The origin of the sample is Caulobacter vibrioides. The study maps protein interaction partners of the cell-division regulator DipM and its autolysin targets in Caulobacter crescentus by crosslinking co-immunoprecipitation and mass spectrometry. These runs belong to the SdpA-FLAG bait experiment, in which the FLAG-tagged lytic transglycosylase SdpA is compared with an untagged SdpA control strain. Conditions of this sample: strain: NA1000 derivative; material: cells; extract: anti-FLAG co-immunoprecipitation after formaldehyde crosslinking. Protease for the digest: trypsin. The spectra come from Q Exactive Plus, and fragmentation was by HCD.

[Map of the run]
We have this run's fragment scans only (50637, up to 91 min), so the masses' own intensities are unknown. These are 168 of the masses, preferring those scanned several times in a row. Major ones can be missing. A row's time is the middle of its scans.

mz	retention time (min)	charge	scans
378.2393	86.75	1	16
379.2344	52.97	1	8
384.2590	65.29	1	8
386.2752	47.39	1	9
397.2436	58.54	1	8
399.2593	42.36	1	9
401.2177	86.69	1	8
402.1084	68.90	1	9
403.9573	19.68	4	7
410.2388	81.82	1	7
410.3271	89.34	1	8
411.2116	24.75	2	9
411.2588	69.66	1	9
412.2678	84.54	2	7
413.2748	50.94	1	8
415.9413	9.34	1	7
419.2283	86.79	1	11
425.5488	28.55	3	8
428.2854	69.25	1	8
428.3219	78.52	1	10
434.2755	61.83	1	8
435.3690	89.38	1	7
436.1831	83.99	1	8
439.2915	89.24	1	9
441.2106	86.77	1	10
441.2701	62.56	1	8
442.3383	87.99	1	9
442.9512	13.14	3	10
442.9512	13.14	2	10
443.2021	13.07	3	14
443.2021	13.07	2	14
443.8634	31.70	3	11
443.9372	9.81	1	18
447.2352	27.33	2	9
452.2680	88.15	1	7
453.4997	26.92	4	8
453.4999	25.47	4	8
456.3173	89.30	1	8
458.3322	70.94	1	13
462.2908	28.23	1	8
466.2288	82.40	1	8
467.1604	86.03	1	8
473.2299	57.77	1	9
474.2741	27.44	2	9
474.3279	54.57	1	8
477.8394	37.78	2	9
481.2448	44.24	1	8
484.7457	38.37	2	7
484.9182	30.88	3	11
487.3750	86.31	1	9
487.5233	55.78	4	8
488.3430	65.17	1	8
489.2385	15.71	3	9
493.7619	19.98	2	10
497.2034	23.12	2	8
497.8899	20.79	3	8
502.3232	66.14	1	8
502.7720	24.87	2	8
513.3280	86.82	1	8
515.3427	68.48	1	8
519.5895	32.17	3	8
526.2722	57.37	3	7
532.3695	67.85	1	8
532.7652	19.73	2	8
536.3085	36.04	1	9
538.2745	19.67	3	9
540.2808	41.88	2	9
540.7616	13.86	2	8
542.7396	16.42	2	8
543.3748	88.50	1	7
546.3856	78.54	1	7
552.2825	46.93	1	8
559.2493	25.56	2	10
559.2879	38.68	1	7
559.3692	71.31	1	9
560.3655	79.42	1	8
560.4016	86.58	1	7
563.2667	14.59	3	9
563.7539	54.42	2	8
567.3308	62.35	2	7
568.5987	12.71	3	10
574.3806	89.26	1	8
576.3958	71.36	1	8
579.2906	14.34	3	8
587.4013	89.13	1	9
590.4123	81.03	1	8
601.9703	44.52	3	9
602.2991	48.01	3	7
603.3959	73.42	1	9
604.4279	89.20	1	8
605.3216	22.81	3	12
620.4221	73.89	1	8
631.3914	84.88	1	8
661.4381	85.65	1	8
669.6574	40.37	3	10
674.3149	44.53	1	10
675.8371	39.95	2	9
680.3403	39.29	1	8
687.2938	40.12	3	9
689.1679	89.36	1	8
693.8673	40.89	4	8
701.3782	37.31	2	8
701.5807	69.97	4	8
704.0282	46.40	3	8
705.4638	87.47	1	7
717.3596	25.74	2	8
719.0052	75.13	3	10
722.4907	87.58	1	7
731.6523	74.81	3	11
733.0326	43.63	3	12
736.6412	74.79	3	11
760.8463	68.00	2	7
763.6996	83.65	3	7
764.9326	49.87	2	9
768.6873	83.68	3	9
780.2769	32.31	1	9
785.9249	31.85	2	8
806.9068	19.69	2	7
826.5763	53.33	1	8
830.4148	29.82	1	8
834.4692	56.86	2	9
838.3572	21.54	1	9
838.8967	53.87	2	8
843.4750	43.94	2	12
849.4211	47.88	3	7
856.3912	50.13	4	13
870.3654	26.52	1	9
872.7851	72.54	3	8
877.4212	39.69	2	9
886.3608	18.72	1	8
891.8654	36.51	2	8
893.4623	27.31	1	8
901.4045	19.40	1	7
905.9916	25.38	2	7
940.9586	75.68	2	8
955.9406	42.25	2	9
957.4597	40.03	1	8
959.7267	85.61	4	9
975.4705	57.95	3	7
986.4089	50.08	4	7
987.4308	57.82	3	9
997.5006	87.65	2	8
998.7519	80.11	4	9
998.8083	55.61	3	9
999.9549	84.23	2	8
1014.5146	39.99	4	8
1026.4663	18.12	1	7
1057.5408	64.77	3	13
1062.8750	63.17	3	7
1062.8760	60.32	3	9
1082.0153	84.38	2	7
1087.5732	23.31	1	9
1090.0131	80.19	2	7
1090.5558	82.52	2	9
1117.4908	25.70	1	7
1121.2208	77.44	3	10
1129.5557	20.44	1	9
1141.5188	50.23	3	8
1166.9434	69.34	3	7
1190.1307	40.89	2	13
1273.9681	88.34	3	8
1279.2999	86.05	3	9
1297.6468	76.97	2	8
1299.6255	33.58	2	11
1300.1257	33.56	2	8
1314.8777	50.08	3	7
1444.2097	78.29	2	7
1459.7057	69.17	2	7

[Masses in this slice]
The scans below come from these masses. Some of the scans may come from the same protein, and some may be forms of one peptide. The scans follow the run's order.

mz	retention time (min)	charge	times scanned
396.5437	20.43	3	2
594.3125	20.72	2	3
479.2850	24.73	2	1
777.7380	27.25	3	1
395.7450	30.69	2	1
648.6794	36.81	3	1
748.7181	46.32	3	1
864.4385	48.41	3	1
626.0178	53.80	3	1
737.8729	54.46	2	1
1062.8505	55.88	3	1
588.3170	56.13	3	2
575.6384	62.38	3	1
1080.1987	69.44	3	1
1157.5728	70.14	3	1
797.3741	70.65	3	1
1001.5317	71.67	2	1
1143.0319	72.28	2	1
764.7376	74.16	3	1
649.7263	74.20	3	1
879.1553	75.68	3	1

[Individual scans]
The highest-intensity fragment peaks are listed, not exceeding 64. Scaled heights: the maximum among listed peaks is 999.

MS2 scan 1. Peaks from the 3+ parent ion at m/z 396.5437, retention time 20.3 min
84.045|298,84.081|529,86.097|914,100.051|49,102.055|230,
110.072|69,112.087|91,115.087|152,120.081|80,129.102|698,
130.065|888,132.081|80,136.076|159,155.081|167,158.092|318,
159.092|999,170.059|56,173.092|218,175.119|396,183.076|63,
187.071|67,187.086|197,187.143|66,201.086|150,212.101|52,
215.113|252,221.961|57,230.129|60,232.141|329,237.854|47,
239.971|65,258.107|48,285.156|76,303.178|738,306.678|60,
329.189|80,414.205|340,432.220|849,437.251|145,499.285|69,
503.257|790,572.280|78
Hits:
1. LKADAWAEAGR 98%
Marked peaks: 84.045 [immonium E-H2O] | 84.081 [immonium K-NH3] | 86.097 [immonium L/I] | 102.055 [immonium E] | 112.087 [immonium R-NH3] | 158.092 [y1-NH3] | 159.092 [immonium W] | 173.092 [int AE-CO] | 175.119 [y1] | 183.076 [int AE-H2O] | 187.071 [int AD] | 201.086 [int AE] | 215.113 [y2-NH3] | 232.141 [y2] | 258.107 [int ADA] | 303.178 [y3] | 414.205 [y4-H2O] | 432.220 [y4] | 499.285 [b5] | 503.257 [y5]

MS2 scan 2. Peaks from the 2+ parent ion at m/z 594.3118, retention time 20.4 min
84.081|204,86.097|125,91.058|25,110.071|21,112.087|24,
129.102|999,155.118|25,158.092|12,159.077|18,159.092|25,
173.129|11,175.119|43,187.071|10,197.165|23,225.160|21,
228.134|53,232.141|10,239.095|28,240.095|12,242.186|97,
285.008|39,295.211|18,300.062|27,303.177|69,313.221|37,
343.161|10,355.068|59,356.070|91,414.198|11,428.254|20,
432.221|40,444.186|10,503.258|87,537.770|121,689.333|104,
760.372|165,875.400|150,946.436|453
The same neutral mass as scan 1, in a different charge state and at about the same time. The peaks in common include that scan's y1, y2, y3, y4 and y5.
Hits:
1. LKADAWAEAGR 99%
Marked peaks: 84.081 [immonium K-NH3] | 86.097 [immonium L/I] | 112.087 [immonium R-NH3] | 158.092 [y1-NH3] | 159.077 [int AD-CO] | 159.092 [immonium W] | 175.119 [y1] | 187.071 [int AD] | 225.160 [b2-NH3] | 232.141 [y2] | 242.186 [b2] | 295.211 [b3-H2O] | 303.177 [y3] | 313.221 [b3] | 428.254 [b4] | 432.221 [y4] | 444.186 [int ADAW] | 503.258 [y5] | 537.770 [y10²⁺] | 689.333 [y6] | 760.372 [y7] | 875.400 [y8] | 946.436 [y9]

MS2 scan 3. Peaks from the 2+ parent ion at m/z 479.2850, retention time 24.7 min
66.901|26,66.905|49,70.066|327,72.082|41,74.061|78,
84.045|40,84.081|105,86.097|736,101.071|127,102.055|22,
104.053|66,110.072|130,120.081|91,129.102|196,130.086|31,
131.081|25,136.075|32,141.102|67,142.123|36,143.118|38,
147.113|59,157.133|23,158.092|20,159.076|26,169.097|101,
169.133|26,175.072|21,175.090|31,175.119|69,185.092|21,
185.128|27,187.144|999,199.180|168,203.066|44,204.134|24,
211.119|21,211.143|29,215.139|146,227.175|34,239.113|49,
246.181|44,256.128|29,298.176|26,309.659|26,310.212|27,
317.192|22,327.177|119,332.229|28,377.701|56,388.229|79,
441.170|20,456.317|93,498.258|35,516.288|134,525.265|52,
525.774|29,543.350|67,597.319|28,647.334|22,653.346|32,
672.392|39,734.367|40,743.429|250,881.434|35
Hits:
1. TIAESPLVK 99%
Marked peaks: 70.066 [immonium P] | 72.082 [immonium V] | 74.061 [a1] | 84.045 [immonium E-H2O] | 84.081 [immonium K-NH3] | 86.097 [immonium L/I] | 102.055 [immonium E] | 129.102 [y1-H2O] | 130.086 [y1-NH3] | 147.113 [y1] | 157.133 [int IA-CO] | 185.092 [int SP] | 185.128 [int IA] | 187.144 [a2] | 211.143 [int PL] | 215.139 [b2] | 246.181 [y2] | 298.176 [int SPL] | 310.212 [int PLV] | 456.317 [y4] | 543.350 [y5] | 672.392 [y6] | 743.429 [y7]
Probably mixed in: LIASPAFSAEDKGK, charge 3, m/z 478.59; its peaks: 204.134 [y2] | 227.175 [b2] | 332.229 [y3] | 647.334 [y6] | 734.367 [y7] | 881.434 [y8]

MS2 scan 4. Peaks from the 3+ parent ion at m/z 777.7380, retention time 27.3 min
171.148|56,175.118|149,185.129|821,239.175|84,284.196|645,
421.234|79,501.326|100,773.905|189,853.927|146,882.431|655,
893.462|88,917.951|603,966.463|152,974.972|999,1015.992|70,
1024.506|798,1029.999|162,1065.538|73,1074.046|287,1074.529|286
Hits:
1. ALVVNAGC[+57.0215]ANSFTGKPGADAVRR 90%
Marked peaks: 175.118 [y1] | 185.129 [b2] | 284.196 [b3] | 421.234 [y8²⁺] | 501.326 [y4] | 773.905 [y15²⁺] | 853.927 [y16²⁺] | 882.431 [y17²⁺] | 917.951 [y18²⁺] | 966.463 [y19-NH3²⁺] | 974.972 [y19²⁺] | 1015.992 [y20-NH3²⁺] | 1024.506 [y20²⁺] | 1065.538 [y21-NH3²⁺] | 1074.046 [y21²⁺]

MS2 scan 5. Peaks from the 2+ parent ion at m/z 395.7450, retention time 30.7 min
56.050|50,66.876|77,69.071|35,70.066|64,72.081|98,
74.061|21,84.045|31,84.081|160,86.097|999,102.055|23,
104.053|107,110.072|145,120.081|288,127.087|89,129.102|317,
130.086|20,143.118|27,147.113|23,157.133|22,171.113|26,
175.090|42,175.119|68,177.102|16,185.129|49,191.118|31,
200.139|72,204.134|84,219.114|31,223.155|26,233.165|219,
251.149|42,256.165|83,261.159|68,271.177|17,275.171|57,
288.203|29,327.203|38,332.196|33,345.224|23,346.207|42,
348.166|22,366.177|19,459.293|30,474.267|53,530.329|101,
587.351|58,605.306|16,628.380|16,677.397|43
Hits:
1. IFALAAKG 99%
Marked peaks: 84.081 [immonium K-NH3] | 86.097 [immonium L/I] | 120.081 [immonium F] | 157.133 [int AL-CO] | 185.129 [int AL] | 191.118 [int FA-CO] | 200.139 [int AK] | 204.134 [y2] | 219.114 [int FA] | 233.165 [a2] | 256.165 [int ALA] | 261.159 [b2] | 271.177 [int AAK] | 275.171 [y3] | 327.203 [int ALAA] | 332.196 [b3] | 346.207 [y4] | 459.293 [y5] | 530.329 [y6] | 587.351 [b6] | 677.397 [y7]

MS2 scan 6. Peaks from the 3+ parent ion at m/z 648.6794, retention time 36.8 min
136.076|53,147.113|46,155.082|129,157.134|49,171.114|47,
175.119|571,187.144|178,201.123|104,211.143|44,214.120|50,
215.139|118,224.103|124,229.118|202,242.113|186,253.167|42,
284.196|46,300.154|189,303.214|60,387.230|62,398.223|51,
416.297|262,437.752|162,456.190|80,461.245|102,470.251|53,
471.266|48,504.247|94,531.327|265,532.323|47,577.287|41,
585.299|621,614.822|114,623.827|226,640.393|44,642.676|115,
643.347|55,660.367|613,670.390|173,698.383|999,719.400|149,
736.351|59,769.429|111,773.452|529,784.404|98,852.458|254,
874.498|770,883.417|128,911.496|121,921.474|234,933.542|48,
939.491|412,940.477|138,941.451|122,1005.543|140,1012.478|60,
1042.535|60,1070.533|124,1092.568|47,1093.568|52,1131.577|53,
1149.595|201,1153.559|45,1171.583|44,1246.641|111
Hits:
1. LREGELPGSMTLEDLKR 99%
Marked peaks: 155.082 [int PG] | 175.119 [y1] | 187.144 [int TL-CO] | 201.123 [int DL-CO] | 211.143 [int LP] | 215.139 [int TL] | 224.103 [int PGS-H2O] | 229.118 [int DL] | 242.113 [int PGS] | 253.167 [b2-NH3] | 300.154 [int GEL] | 303.214 [y2] | 387.230 [y6²⁺] | 398.223 [b7²⁺] | 416.297 [y3] | 437.752 [y7²⁺] | 461.245 [b9-H2O²⁺] | 470.251 [b9²⁺] | 531.327 [y4] | 577.287 [b11-H2O²⁺] | 585.299 [b5] | 614.822 [y11-H2O²⁺] | 623.827 [y11²⁺] | 642.676 [parent-H2O³⁺] | 643.347 [y5-NH3] | 660.367 [y5] | 670.390 [a6] | 698.383 [b6] | 773.452 [y6] | 852.458 [b8] | 874.498 [y7] | 911.496 [a9] | 921.474 [b9-H2O] | 939.491 [b9] | 1005.543 [y8] | 1042.535 [a10] | 1070.533 [b10] | 1092.568 [y9] | 1093.568 [y9 isotope] | 1131.577 [y10-H2O] | 1149.595 [y10] | 1153.559 [b11-H2O] | 1171.583 [b11] | 1246.641 [y11]

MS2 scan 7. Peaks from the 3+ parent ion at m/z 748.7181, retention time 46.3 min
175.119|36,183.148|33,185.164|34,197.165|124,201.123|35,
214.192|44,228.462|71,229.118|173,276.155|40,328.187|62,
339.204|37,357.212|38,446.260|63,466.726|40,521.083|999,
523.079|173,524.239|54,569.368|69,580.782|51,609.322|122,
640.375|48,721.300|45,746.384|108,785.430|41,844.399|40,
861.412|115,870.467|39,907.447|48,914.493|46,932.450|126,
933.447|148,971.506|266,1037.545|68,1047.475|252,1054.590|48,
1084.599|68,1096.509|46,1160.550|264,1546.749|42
Hits:
1. KIDLVESEGILDADHYGLEK 99%
Marked peaks: 201.123 [int ID-CO] | 214.192 [a2] | 229.118 [int ID] | 276.155 [y2] | 328.187 [int DLV] | 339.204 [b3-H2O] | 357.212 [b3] | 446.260 [y4] | 466.726 [y8²⁺] | 524.239 [y9²⁺] | 569.368 [b5] | 580.782 [y10²⁺] | 609.322 [y5] | 746.384 [y6] | 785.430 [b7] | 844.399 [y7-NH3] | 861.412 [y7] | 914.493 [b8] | 932.450 [y8] | 971.506 [b9] | 1047.475 [y9] | 1084.599 [b10] | 1160.550 [y10] | 1546.749 [y14]
Probably mixed in: VRDVAVGPDGAIYVLTDEGDGK, charge 3, m/z 749.38; its peaks: 640.375 [b6] | 721.300 [y7] | 933.447 [y9] | 1096.509 [y10]

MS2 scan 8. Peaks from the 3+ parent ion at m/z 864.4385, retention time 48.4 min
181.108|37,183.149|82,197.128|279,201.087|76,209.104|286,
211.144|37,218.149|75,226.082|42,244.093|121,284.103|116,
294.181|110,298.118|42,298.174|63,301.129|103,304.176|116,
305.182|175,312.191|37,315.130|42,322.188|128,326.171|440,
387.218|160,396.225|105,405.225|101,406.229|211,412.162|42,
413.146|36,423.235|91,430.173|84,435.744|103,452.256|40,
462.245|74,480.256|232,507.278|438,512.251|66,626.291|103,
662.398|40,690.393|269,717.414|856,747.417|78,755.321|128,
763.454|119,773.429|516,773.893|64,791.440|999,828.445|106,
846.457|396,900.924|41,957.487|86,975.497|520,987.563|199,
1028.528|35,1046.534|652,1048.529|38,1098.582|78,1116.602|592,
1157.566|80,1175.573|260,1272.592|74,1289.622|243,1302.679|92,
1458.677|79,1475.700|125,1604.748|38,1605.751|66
Hits:
1. HALTGPLTPVEWNEAEEPITTSAK 99%
Marked peaks: 181.108 [a2] | 183.149 [int PL-CO] | 197.128 [int PV] | 201.087 [int EA] | 209.104 [b2] | 211.144 [int PL] | 218.149 [y2] | 226.082 [int NE-H2O] | 244.093 [int NE] | 294.181 [int PLT-H2O] | 298.174 [int TPV] | 301.129 [int WN] | 304.176 [b3-H2O] | 305.182 [y3] | 312.191 [int PLT] | 315.130 [int NEA] | 322.188 [b3] | 326.171 [int PVE] | 387.218 [b8-H2O²⁺] | 396.225 [b8²⁺] | 405.225 [b4-H2O] | 406.229 [y4] | 412.162 [int EWN-H2O] | 423.235 [b4] | 430.173 [int EWN] | 435.744 [b9-H2O²⁺] | 462.245 [b5-H2O] | 480.256 [b5] | 507.278 [y5] | 512.251 [int PVEW] | 626.291 [int PVEWN] | 662.398 [a7] | 690.393 [b7] | 717.414 [y7] | 773.429 [b8-H2O] | 791.440 [b8] | 828.445 [y8-H2O] | 846.457 [y8] | 900.924 [y16²⁺] | 957.487 [y9-H2O] | 975.497 [y9] | 987.563 [b10] | 1028.528 [y10-H2O] | 1046.534 [y10] | 1098.582 [b11-H2O] | 1116.602 [b11] | 1157.566 [y11-H2O] | 1175.573 [y11] | 1272.592 [y12-NH3] | 1289.622 [y12] | 1302.679 [b12] | 1458.677 [y13-NH3] | 1475.700 [y13] | 1604.748 [y14] | 1605.751 [y14 isotope]

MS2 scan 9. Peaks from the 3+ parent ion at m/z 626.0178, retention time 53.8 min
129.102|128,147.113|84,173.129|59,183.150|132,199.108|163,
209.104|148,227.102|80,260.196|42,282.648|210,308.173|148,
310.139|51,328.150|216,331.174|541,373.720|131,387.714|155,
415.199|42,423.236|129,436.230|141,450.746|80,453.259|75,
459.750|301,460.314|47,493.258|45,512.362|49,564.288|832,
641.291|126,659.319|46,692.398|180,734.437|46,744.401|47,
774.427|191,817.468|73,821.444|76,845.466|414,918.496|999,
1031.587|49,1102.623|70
Hits:
1. AHVQQPLAIPETMSLLK 99%
Marked peaks: 129.102 [y1-H2O] | 147.113 [y1] | 199.108 [int PE-CO] | 209.104 [b2] | 227.102 [int PE] | 260.196 [y2] | 282.648 [b5²⁺] | 308.173 [b3] | 310.139 [int PET-H2O] | 328.150 [int PET] | 331.174 [b6²⁺] | 387.714 [b7²⁺] | 423.236 [b8²⁺] | 436.230 [b4] | 450.746 [y8-H2O²⁺] | 459.750 [y8²⁺] | 460.314 [y4] | 564.288 [b5] | 692.398 [y6] | 774.427 [b7] | 817.468 [a8] | 821.444 [y7] | 845.466 [b8] | 918.496 [y8] | 1031.587 [y9] | 1102.623 [y10]

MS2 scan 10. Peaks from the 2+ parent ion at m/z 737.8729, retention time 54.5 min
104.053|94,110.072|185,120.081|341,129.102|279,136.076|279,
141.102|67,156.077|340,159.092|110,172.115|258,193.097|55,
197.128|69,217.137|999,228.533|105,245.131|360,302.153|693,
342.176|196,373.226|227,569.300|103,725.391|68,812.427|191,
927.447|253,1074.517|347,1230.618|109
Hits:
1. MIGVFDSGVGGLSVH 99%
Marked peaks: 104.053 [immonium M] | 110.072 [immonium H] | 120.081 [immonium F] | 156.077 [y1] | 217.137 [a2] | 245.131 [b2] | 302.153 [b3] | 342.176 [y3] | 569.300 [y6] | 725.391 [y8] | 812.427 [y9] | 927.447 [y10] | 1074.517 [y11] | 1230.618 [y13]

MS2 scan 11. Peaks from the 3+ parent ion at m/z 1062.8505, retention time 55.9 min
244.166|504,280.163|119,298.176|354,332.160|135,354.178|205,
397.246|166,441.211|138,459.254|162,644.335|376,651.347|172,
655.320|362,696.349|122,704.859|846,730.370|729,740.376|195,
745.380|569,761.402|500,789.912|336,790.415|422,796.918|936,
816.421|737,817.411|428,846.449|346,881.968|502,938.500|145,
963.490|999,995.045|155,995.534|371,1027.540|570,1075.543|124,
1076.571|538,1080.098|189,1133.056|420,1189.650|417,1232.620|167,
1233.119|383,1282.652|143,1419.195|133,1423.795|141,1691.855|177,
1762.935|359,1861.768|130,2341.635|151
Hits:
1. TTFNC[+57.0215]VTVDGDRSTNDTLLLFATGQSGAPK 90%
Marked peaks: 244.166 [y2] | 298.176 [y3-NH3] | 332.160 [b3-H2O] | 459.254 [y5] | 644.335 [y7] | 745.380 [y8] | 816.421 [y9] | 963.490 [y10] | 1076.571 [y11] | 1189.650 [y12] | 1232.620 [y24²⁺] | 1233.119 [y24²⁺ isotope] | 1419.195 [y27²⁺]

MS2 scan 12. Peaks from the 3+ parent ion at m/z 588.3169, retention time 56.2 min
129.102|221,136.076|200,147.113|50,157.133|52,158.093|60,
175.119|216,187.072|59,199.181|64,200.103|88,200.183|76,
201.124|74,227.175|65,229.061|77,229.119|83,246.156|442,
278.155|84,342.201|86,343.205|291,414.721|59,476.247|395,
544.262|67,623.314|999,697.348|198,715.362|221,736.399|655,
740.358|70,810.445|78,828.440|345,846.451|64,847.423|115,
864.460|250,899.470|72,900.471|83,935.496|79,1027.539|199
Hits:
1. AKLDDATLAQLFTEAR 99%
Marked peaks: 158.093 [y1-NH3] | 175.119 [y1] | 187.072 [int DA] | 200.103 [int AQ] | 201.124 [int LD-CO] | 229.119 [int LD] | 246.156 [y2] | 414.721 [b8²⁺] | 476.247 [y4] | 623.314 [y5] | 697.348 [b7-H2O] | 715.362 [b7] | 736.399 [y6] | 810.445 [b8-H2O] | 828.440 [b8] | 846.451 [y15²⁺] | 847.423 [y7-NH3] | 864.460 [y7] | 935.496 [y8] | 1027.539 [b10]

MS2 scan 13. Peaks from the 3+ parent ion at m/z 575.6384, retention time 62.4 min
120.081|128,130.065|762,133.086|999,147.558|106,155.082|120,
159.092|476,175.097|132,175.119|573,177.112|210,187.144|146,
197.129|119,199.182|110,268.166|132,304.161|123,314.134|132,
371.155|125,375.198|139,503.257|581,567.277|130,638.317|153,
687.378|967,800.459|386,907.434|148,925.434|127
Hits:
1. GPTDPVAWTLLAQAER 99%
Marked peaks: 155.082 [b2] | 159.092 [immonium W] | 175.119 [y1] | 197.129 [int PV] | 268.166 [int PVA] | 304.161 [y2] | 314.134 [int PTD] | 371.155 [b4] | 375.198 [y3] | 503.257 [y4] | 567.277 [b6] | 638.317 [b7] | 687.378 [y6] | 800.459 [y7] | 907.434 [b9-H2O] | 925.434 [b9]

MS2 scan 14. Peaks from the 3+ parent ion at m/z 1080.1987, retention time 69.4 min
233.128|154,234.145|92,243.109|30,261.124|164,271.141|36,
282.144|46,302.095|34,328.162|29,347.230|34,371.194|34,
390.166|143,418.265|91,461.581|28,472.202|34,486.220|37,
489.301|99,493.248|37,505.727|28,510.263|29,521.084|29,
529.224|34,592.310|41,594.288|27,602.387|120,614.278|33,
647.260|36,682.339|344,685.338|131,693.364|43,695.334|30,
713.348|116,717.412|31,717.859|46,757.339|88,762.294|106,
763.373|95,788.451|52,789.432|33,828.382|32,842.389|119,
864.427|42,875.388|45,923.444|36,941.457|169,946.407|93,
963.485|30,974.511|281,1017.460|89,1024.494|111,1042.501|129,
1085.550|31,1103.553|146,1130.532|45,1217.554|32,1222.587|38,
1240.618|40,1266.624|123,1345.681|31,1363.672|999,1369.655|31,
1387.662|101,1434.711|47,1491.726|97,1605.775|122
Hits:
1. AIGEDQVEVTPTFFVNGAPYEGEADLAALSK 99%
Marked peaks: 233.128 [int PY-CO] | 234.145 [y2] | 243.109 [int NGA] | 261.124 [int PY] | 271.141 [int VNG] | 347.230 [y3] | 371.194 [b4] | 390.166 [int PYE] | 418.265 [y4] | 472.202 [int EDQV] | 486.220 [b5] | 489.301 [y5] | 493.248 [int PTFF] | 592.310 [int PTFFV] | 602.387 [y6] | 614.278 [b6] | 682.339 [y13²⁺] | 695.334 [b7-H2O] | 713.348 [b7] | 717.412 [y7] | 717.859 [y14²⁺] | 788.451 [y8] | 842.389 [b8] | 923.444 [b9-H2O] | 941.457 [b9] | 974.511 [y10] | 1024.494 [b10-H2O] | 1042.501 [b10] | 1085.550 [y11-H2O] | 1103.553 [y11] | 1222.587 [b12-H2O] | 1240.618 [b12] | 1266.624 [y12] | 1345.681 [y13-H2O] | 1363.672 [y13] | 1369.655 [b13-H2O] | 1387.662 [b13] | 1434.711 [y14] | 1491.726 [y15] | 1605.775 [y16]

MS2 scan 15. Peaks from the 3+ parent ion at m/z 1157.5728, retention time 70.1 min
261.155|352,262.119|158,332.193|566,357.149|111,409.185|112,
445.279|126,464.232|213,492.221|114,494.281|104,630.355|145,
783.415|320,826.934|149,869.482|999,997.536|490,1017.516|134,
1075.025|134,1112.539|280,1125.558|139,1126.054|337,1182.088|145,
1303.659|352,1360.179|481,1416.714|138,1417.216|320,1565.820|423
Hits:
1. MVGGFFLNNQLTDFSFSPVEKDGAPAANAIAGGK 90%
Marked peaks: 261.155 [y3] | 262.119 [int GGF] | 332.193 [y4] | 357.149 [int NNQ] | 409.185 [int GGFF] | 445.279 [y5] | 464.232 [a5] | 492.221 [b5] | 630.355 [y7] | 783.415 [y17²⁺] | 826.934 [y18²⁺] | 869.482 [y10] | 997.536 [y12] | 1017.516 [y21²⁺] | 1075.025 [y22²⁺] | 1125.558 [y23²⁺] | 1126.054 [y23²⁺ isotope] | 1182.088 [y24²⁺] | 1360.179 [y27²⁺] | 1416.714 [y28²⁺] | 1417.216 [y28²⁺ isotope] | 1565.820 [y17]

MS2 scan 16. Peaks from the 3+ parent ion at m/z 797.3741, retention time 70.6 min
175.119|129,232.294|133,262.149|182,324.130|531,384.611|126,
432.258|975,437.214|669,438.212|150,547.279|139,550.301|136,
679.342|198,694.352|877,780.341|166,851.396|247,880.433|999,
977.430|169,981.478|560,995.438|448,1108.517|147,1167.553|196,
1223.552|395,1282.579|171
Hits:
1. DAHLIDDASGIDWTWFDGISR 99%
Marked peaks: 175.119 [y1] | 262.149 [y2] | 324.130 [b3] | 432.258 [y4] | 437.214 [b4] | 547.279 [y5] | 550.301 [b5] | 694.352 [y6] | 780.341 [b7] | 851.396 [b8] | 880.433 [y7] | 977.430 [b10-H2O] | 981.478 [y8] | 995.438 [b10] | 1108.517 [b11] | 1167.553 [y9] | 1223.552 [b12] | 1282.579 [y10]

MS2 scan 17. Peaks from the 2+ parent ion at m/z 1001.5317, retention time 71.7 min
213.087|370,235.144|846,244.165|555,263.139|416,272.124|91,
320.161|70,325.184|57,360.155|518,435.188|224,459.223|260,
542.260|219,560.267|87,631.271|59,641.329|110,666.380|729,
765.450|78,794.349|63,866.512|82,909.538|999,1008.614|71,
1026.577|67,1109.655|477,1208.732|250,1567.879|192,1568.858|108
Hits:
1. YVGDPDFVTVPVAGLLDPK 90%
Marked peaks: 213.087 [int DP] | 235.144 [a2] | 244.165 [y2] | 263.139 [b2] | 272.124 [int VGD] | 320.161 [b3] | 360.155 [int PDF] | 435.188 [b4] | 459.223 [int PDFV] | 794.349 [b7] | 909.538 [y9] | 1008.614 [y10] | 1109.655 [y11] | 1208.732 [y12] | 1567.879 [y15]

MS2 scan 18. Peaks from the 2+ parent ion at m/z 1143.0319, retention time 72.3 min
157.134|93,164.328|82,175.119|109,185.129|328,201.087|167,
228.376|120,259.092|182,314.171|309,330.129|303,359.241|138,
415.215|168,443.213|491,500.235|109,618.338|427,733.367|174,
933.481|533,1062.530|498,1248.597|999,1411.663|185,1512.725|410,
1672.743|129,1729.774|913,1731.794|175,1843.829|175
Hits:
1. IAEELGC[+57.0215]TYWESLDQMLAR 99%
Marked peaks: 157.134 [a2] | 175.119 [y1] | 185.129 [b2] | 201.087 [int AE] | 259.092 [int EE] | 314.171 [b3] | 330.129 [int AEE] | 359.241 [y3] | 443.213 [b4] | 618.338 [y5] | 733.367 [y6] | 933.481 [y8] | 1062.530 [y9] | 1248.597 [y10] | 1411.663 [y11] | 1512.725 [y12] | 1672.743 [y13] | 1729.774 [y14]

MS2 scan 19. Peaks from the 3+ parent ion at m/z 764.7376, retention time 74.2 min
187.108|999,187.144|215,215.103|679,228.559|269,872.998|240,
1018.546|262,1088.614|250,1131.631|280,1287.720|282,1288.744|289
Hits:
1. DVMMASTGVIGVILDDSKITAR 60%
Marked peaks: 187.108 [a2] | 215.103 [b2] | 872.998 [y17²⁺] | 1018.546 [y9] | 1131.631 [y10] | 1287.720 [y12]

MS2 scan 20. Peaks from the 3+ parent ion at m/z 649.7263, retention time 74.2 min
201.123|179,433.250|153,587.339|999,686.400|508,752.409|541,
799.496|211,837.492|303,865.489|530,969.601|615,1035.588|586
Hits:
1. DIGRPVNILGIIVPTIEK 90%
Marked peaks: 201.123 [a2] | 433.250 [b8²⁺] | 587.339 [y5] | 686.400 [y6] | 752.409 [b7] | 799.496 [y7] | 837.492 [a8] | 865.489 [b8] | 969.601 [y9] | 1035.588 [b10]

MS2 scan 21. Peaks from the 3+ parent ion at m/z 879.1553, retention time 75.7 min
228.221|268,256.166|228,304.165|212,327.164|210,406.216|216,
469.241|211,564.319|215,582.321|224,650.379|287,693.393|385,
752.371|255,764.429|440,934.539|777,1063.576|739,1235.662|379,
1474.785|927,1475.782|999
Hits:
1. AALPAGTPLIQQPAATAEGLALYLER 90%
Marked peaks: 256.166 [b3] | 304.165 [y2] | 327.164 [int PAGT] | 564.319 [b7-H2O] | 582.321 [b7] | 693.393 [y5] | 764.429 [y6] | 934.539 [y8] | 1063.576 [y9] | 1235.662 [y11] | 1474.785 [y14] | 1475.782 [y14 isotope]

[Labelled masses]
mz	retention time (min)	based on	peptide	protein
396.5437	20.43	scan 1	LKADAWAEAGR	argJ
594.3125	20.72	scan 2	LKADAWAEAGR	argJ
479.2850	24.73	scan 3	TIAESPLVK	argJ
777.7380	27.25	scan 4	ALVVNAGC[+57.0215]ANSFTGKPGADAVRR	argJ
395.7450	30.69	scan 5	IFALAAKG	Thiol:disulfide interchange protein dsbA (A0A0H3C4F0)
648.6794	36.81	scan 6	LREGELPGSMTLEDLKR	Glutathione hydrolase proenzyme (A0A0H3C5S0)
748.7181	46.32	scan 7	KIDLVESEGILDADHYGLEK	lon
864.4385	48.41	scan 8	HALTGPLTPVEWNEAEEPITTSAK	lon
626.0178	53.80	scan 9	AHVQQPLAIPETMSLLK	Magnesium and cobalt efflux protein corC-like protein (A0A0H3C5Q3)
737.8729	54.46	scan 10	MIGVFDSGVGGLSVH	murI
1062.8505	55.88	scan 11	TTFNC[+57.0215]VTVDGDRSTNDTLLLFATGQSGAPK	argJ
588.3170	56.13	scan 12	AKLDDATLAQLFTEAR	CCNA_00059
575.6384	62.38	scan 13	GPTDPVAWTLLAQAER	Glutathione hydrolase proenzyme (A0A0H3C5S0)
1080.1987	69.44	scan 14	AIGEDQVEVTPTFFVNGAPYEGEADLAALSK	Thiol:disulfide interchange protein dsbA (A0A0H3C4F0)
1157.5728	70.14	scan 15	MVGGFFLNNQLTDFSFSPVEKDGAPAANAIAGGK	Glutathione hydrolase proenzyme (A0A0H3C5S0)
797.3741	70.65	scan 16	DAHLIDDASGIDWTWFDGISR	ispH
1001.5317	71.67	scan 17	YVGDPDFVTVPVAGLLDPK	Glutathione hydrolase proenzyme (A0A0H3C5S0)
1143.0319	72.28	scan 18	IAEELGC[+57.0215]TYWESLDQMLAR	Gluconate 2-dehydrogenase/glyoxylate reductase/hydroxypyruvate reductase (A0A0H3CE75)
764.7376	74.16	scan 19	DVMMASTGVIGVILDDSKITAR (uncertain)	argJ, if the peptide is right
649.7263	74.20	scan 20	DIGRPVNILGIIVPTIEK	murI
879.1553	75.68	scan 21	AALPAGTPLIQQPAATAEGLALYLER	murI

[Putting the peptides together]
- Scans 1, 2, 3, 4 and 11: 4 peptides of Arginine biosynthesis bifunctional protein ArgJ (argJ, Q9A3Y4). These scans cover residues 71-93, 137-147, 214-243 and 300-308 of its 403 residues. Scan 19 may belong here too.
- Scans 5 and 14: 2 peptides of Thiol:disulfide interchange protein dsbA (CCNA_00378, A0A0H3C4F0). These scans cover residues 164-202 of its 202 residues.
- Scans 6, 13, 15 and 17: 4 peptides of Glutathione hydrolase proenzyme (CCNA_00565, A0A0H3C5S0). These scans cover residues 254-270, 316-331, 340-358 and 425-458 of its 580 residues.
- Scans 7 and 8: 2 peptides of Lon protease (lon, B8GX12). These scans cover residues 306-325 and 764-787 of its 799 residues.
- Scans 10, 20 and 21: 3 peptides of Glutamate racemase (murI, A0A0H3CCL4). These scans cover residues 1-15, 91-108 and 217-242 of its 282 residues.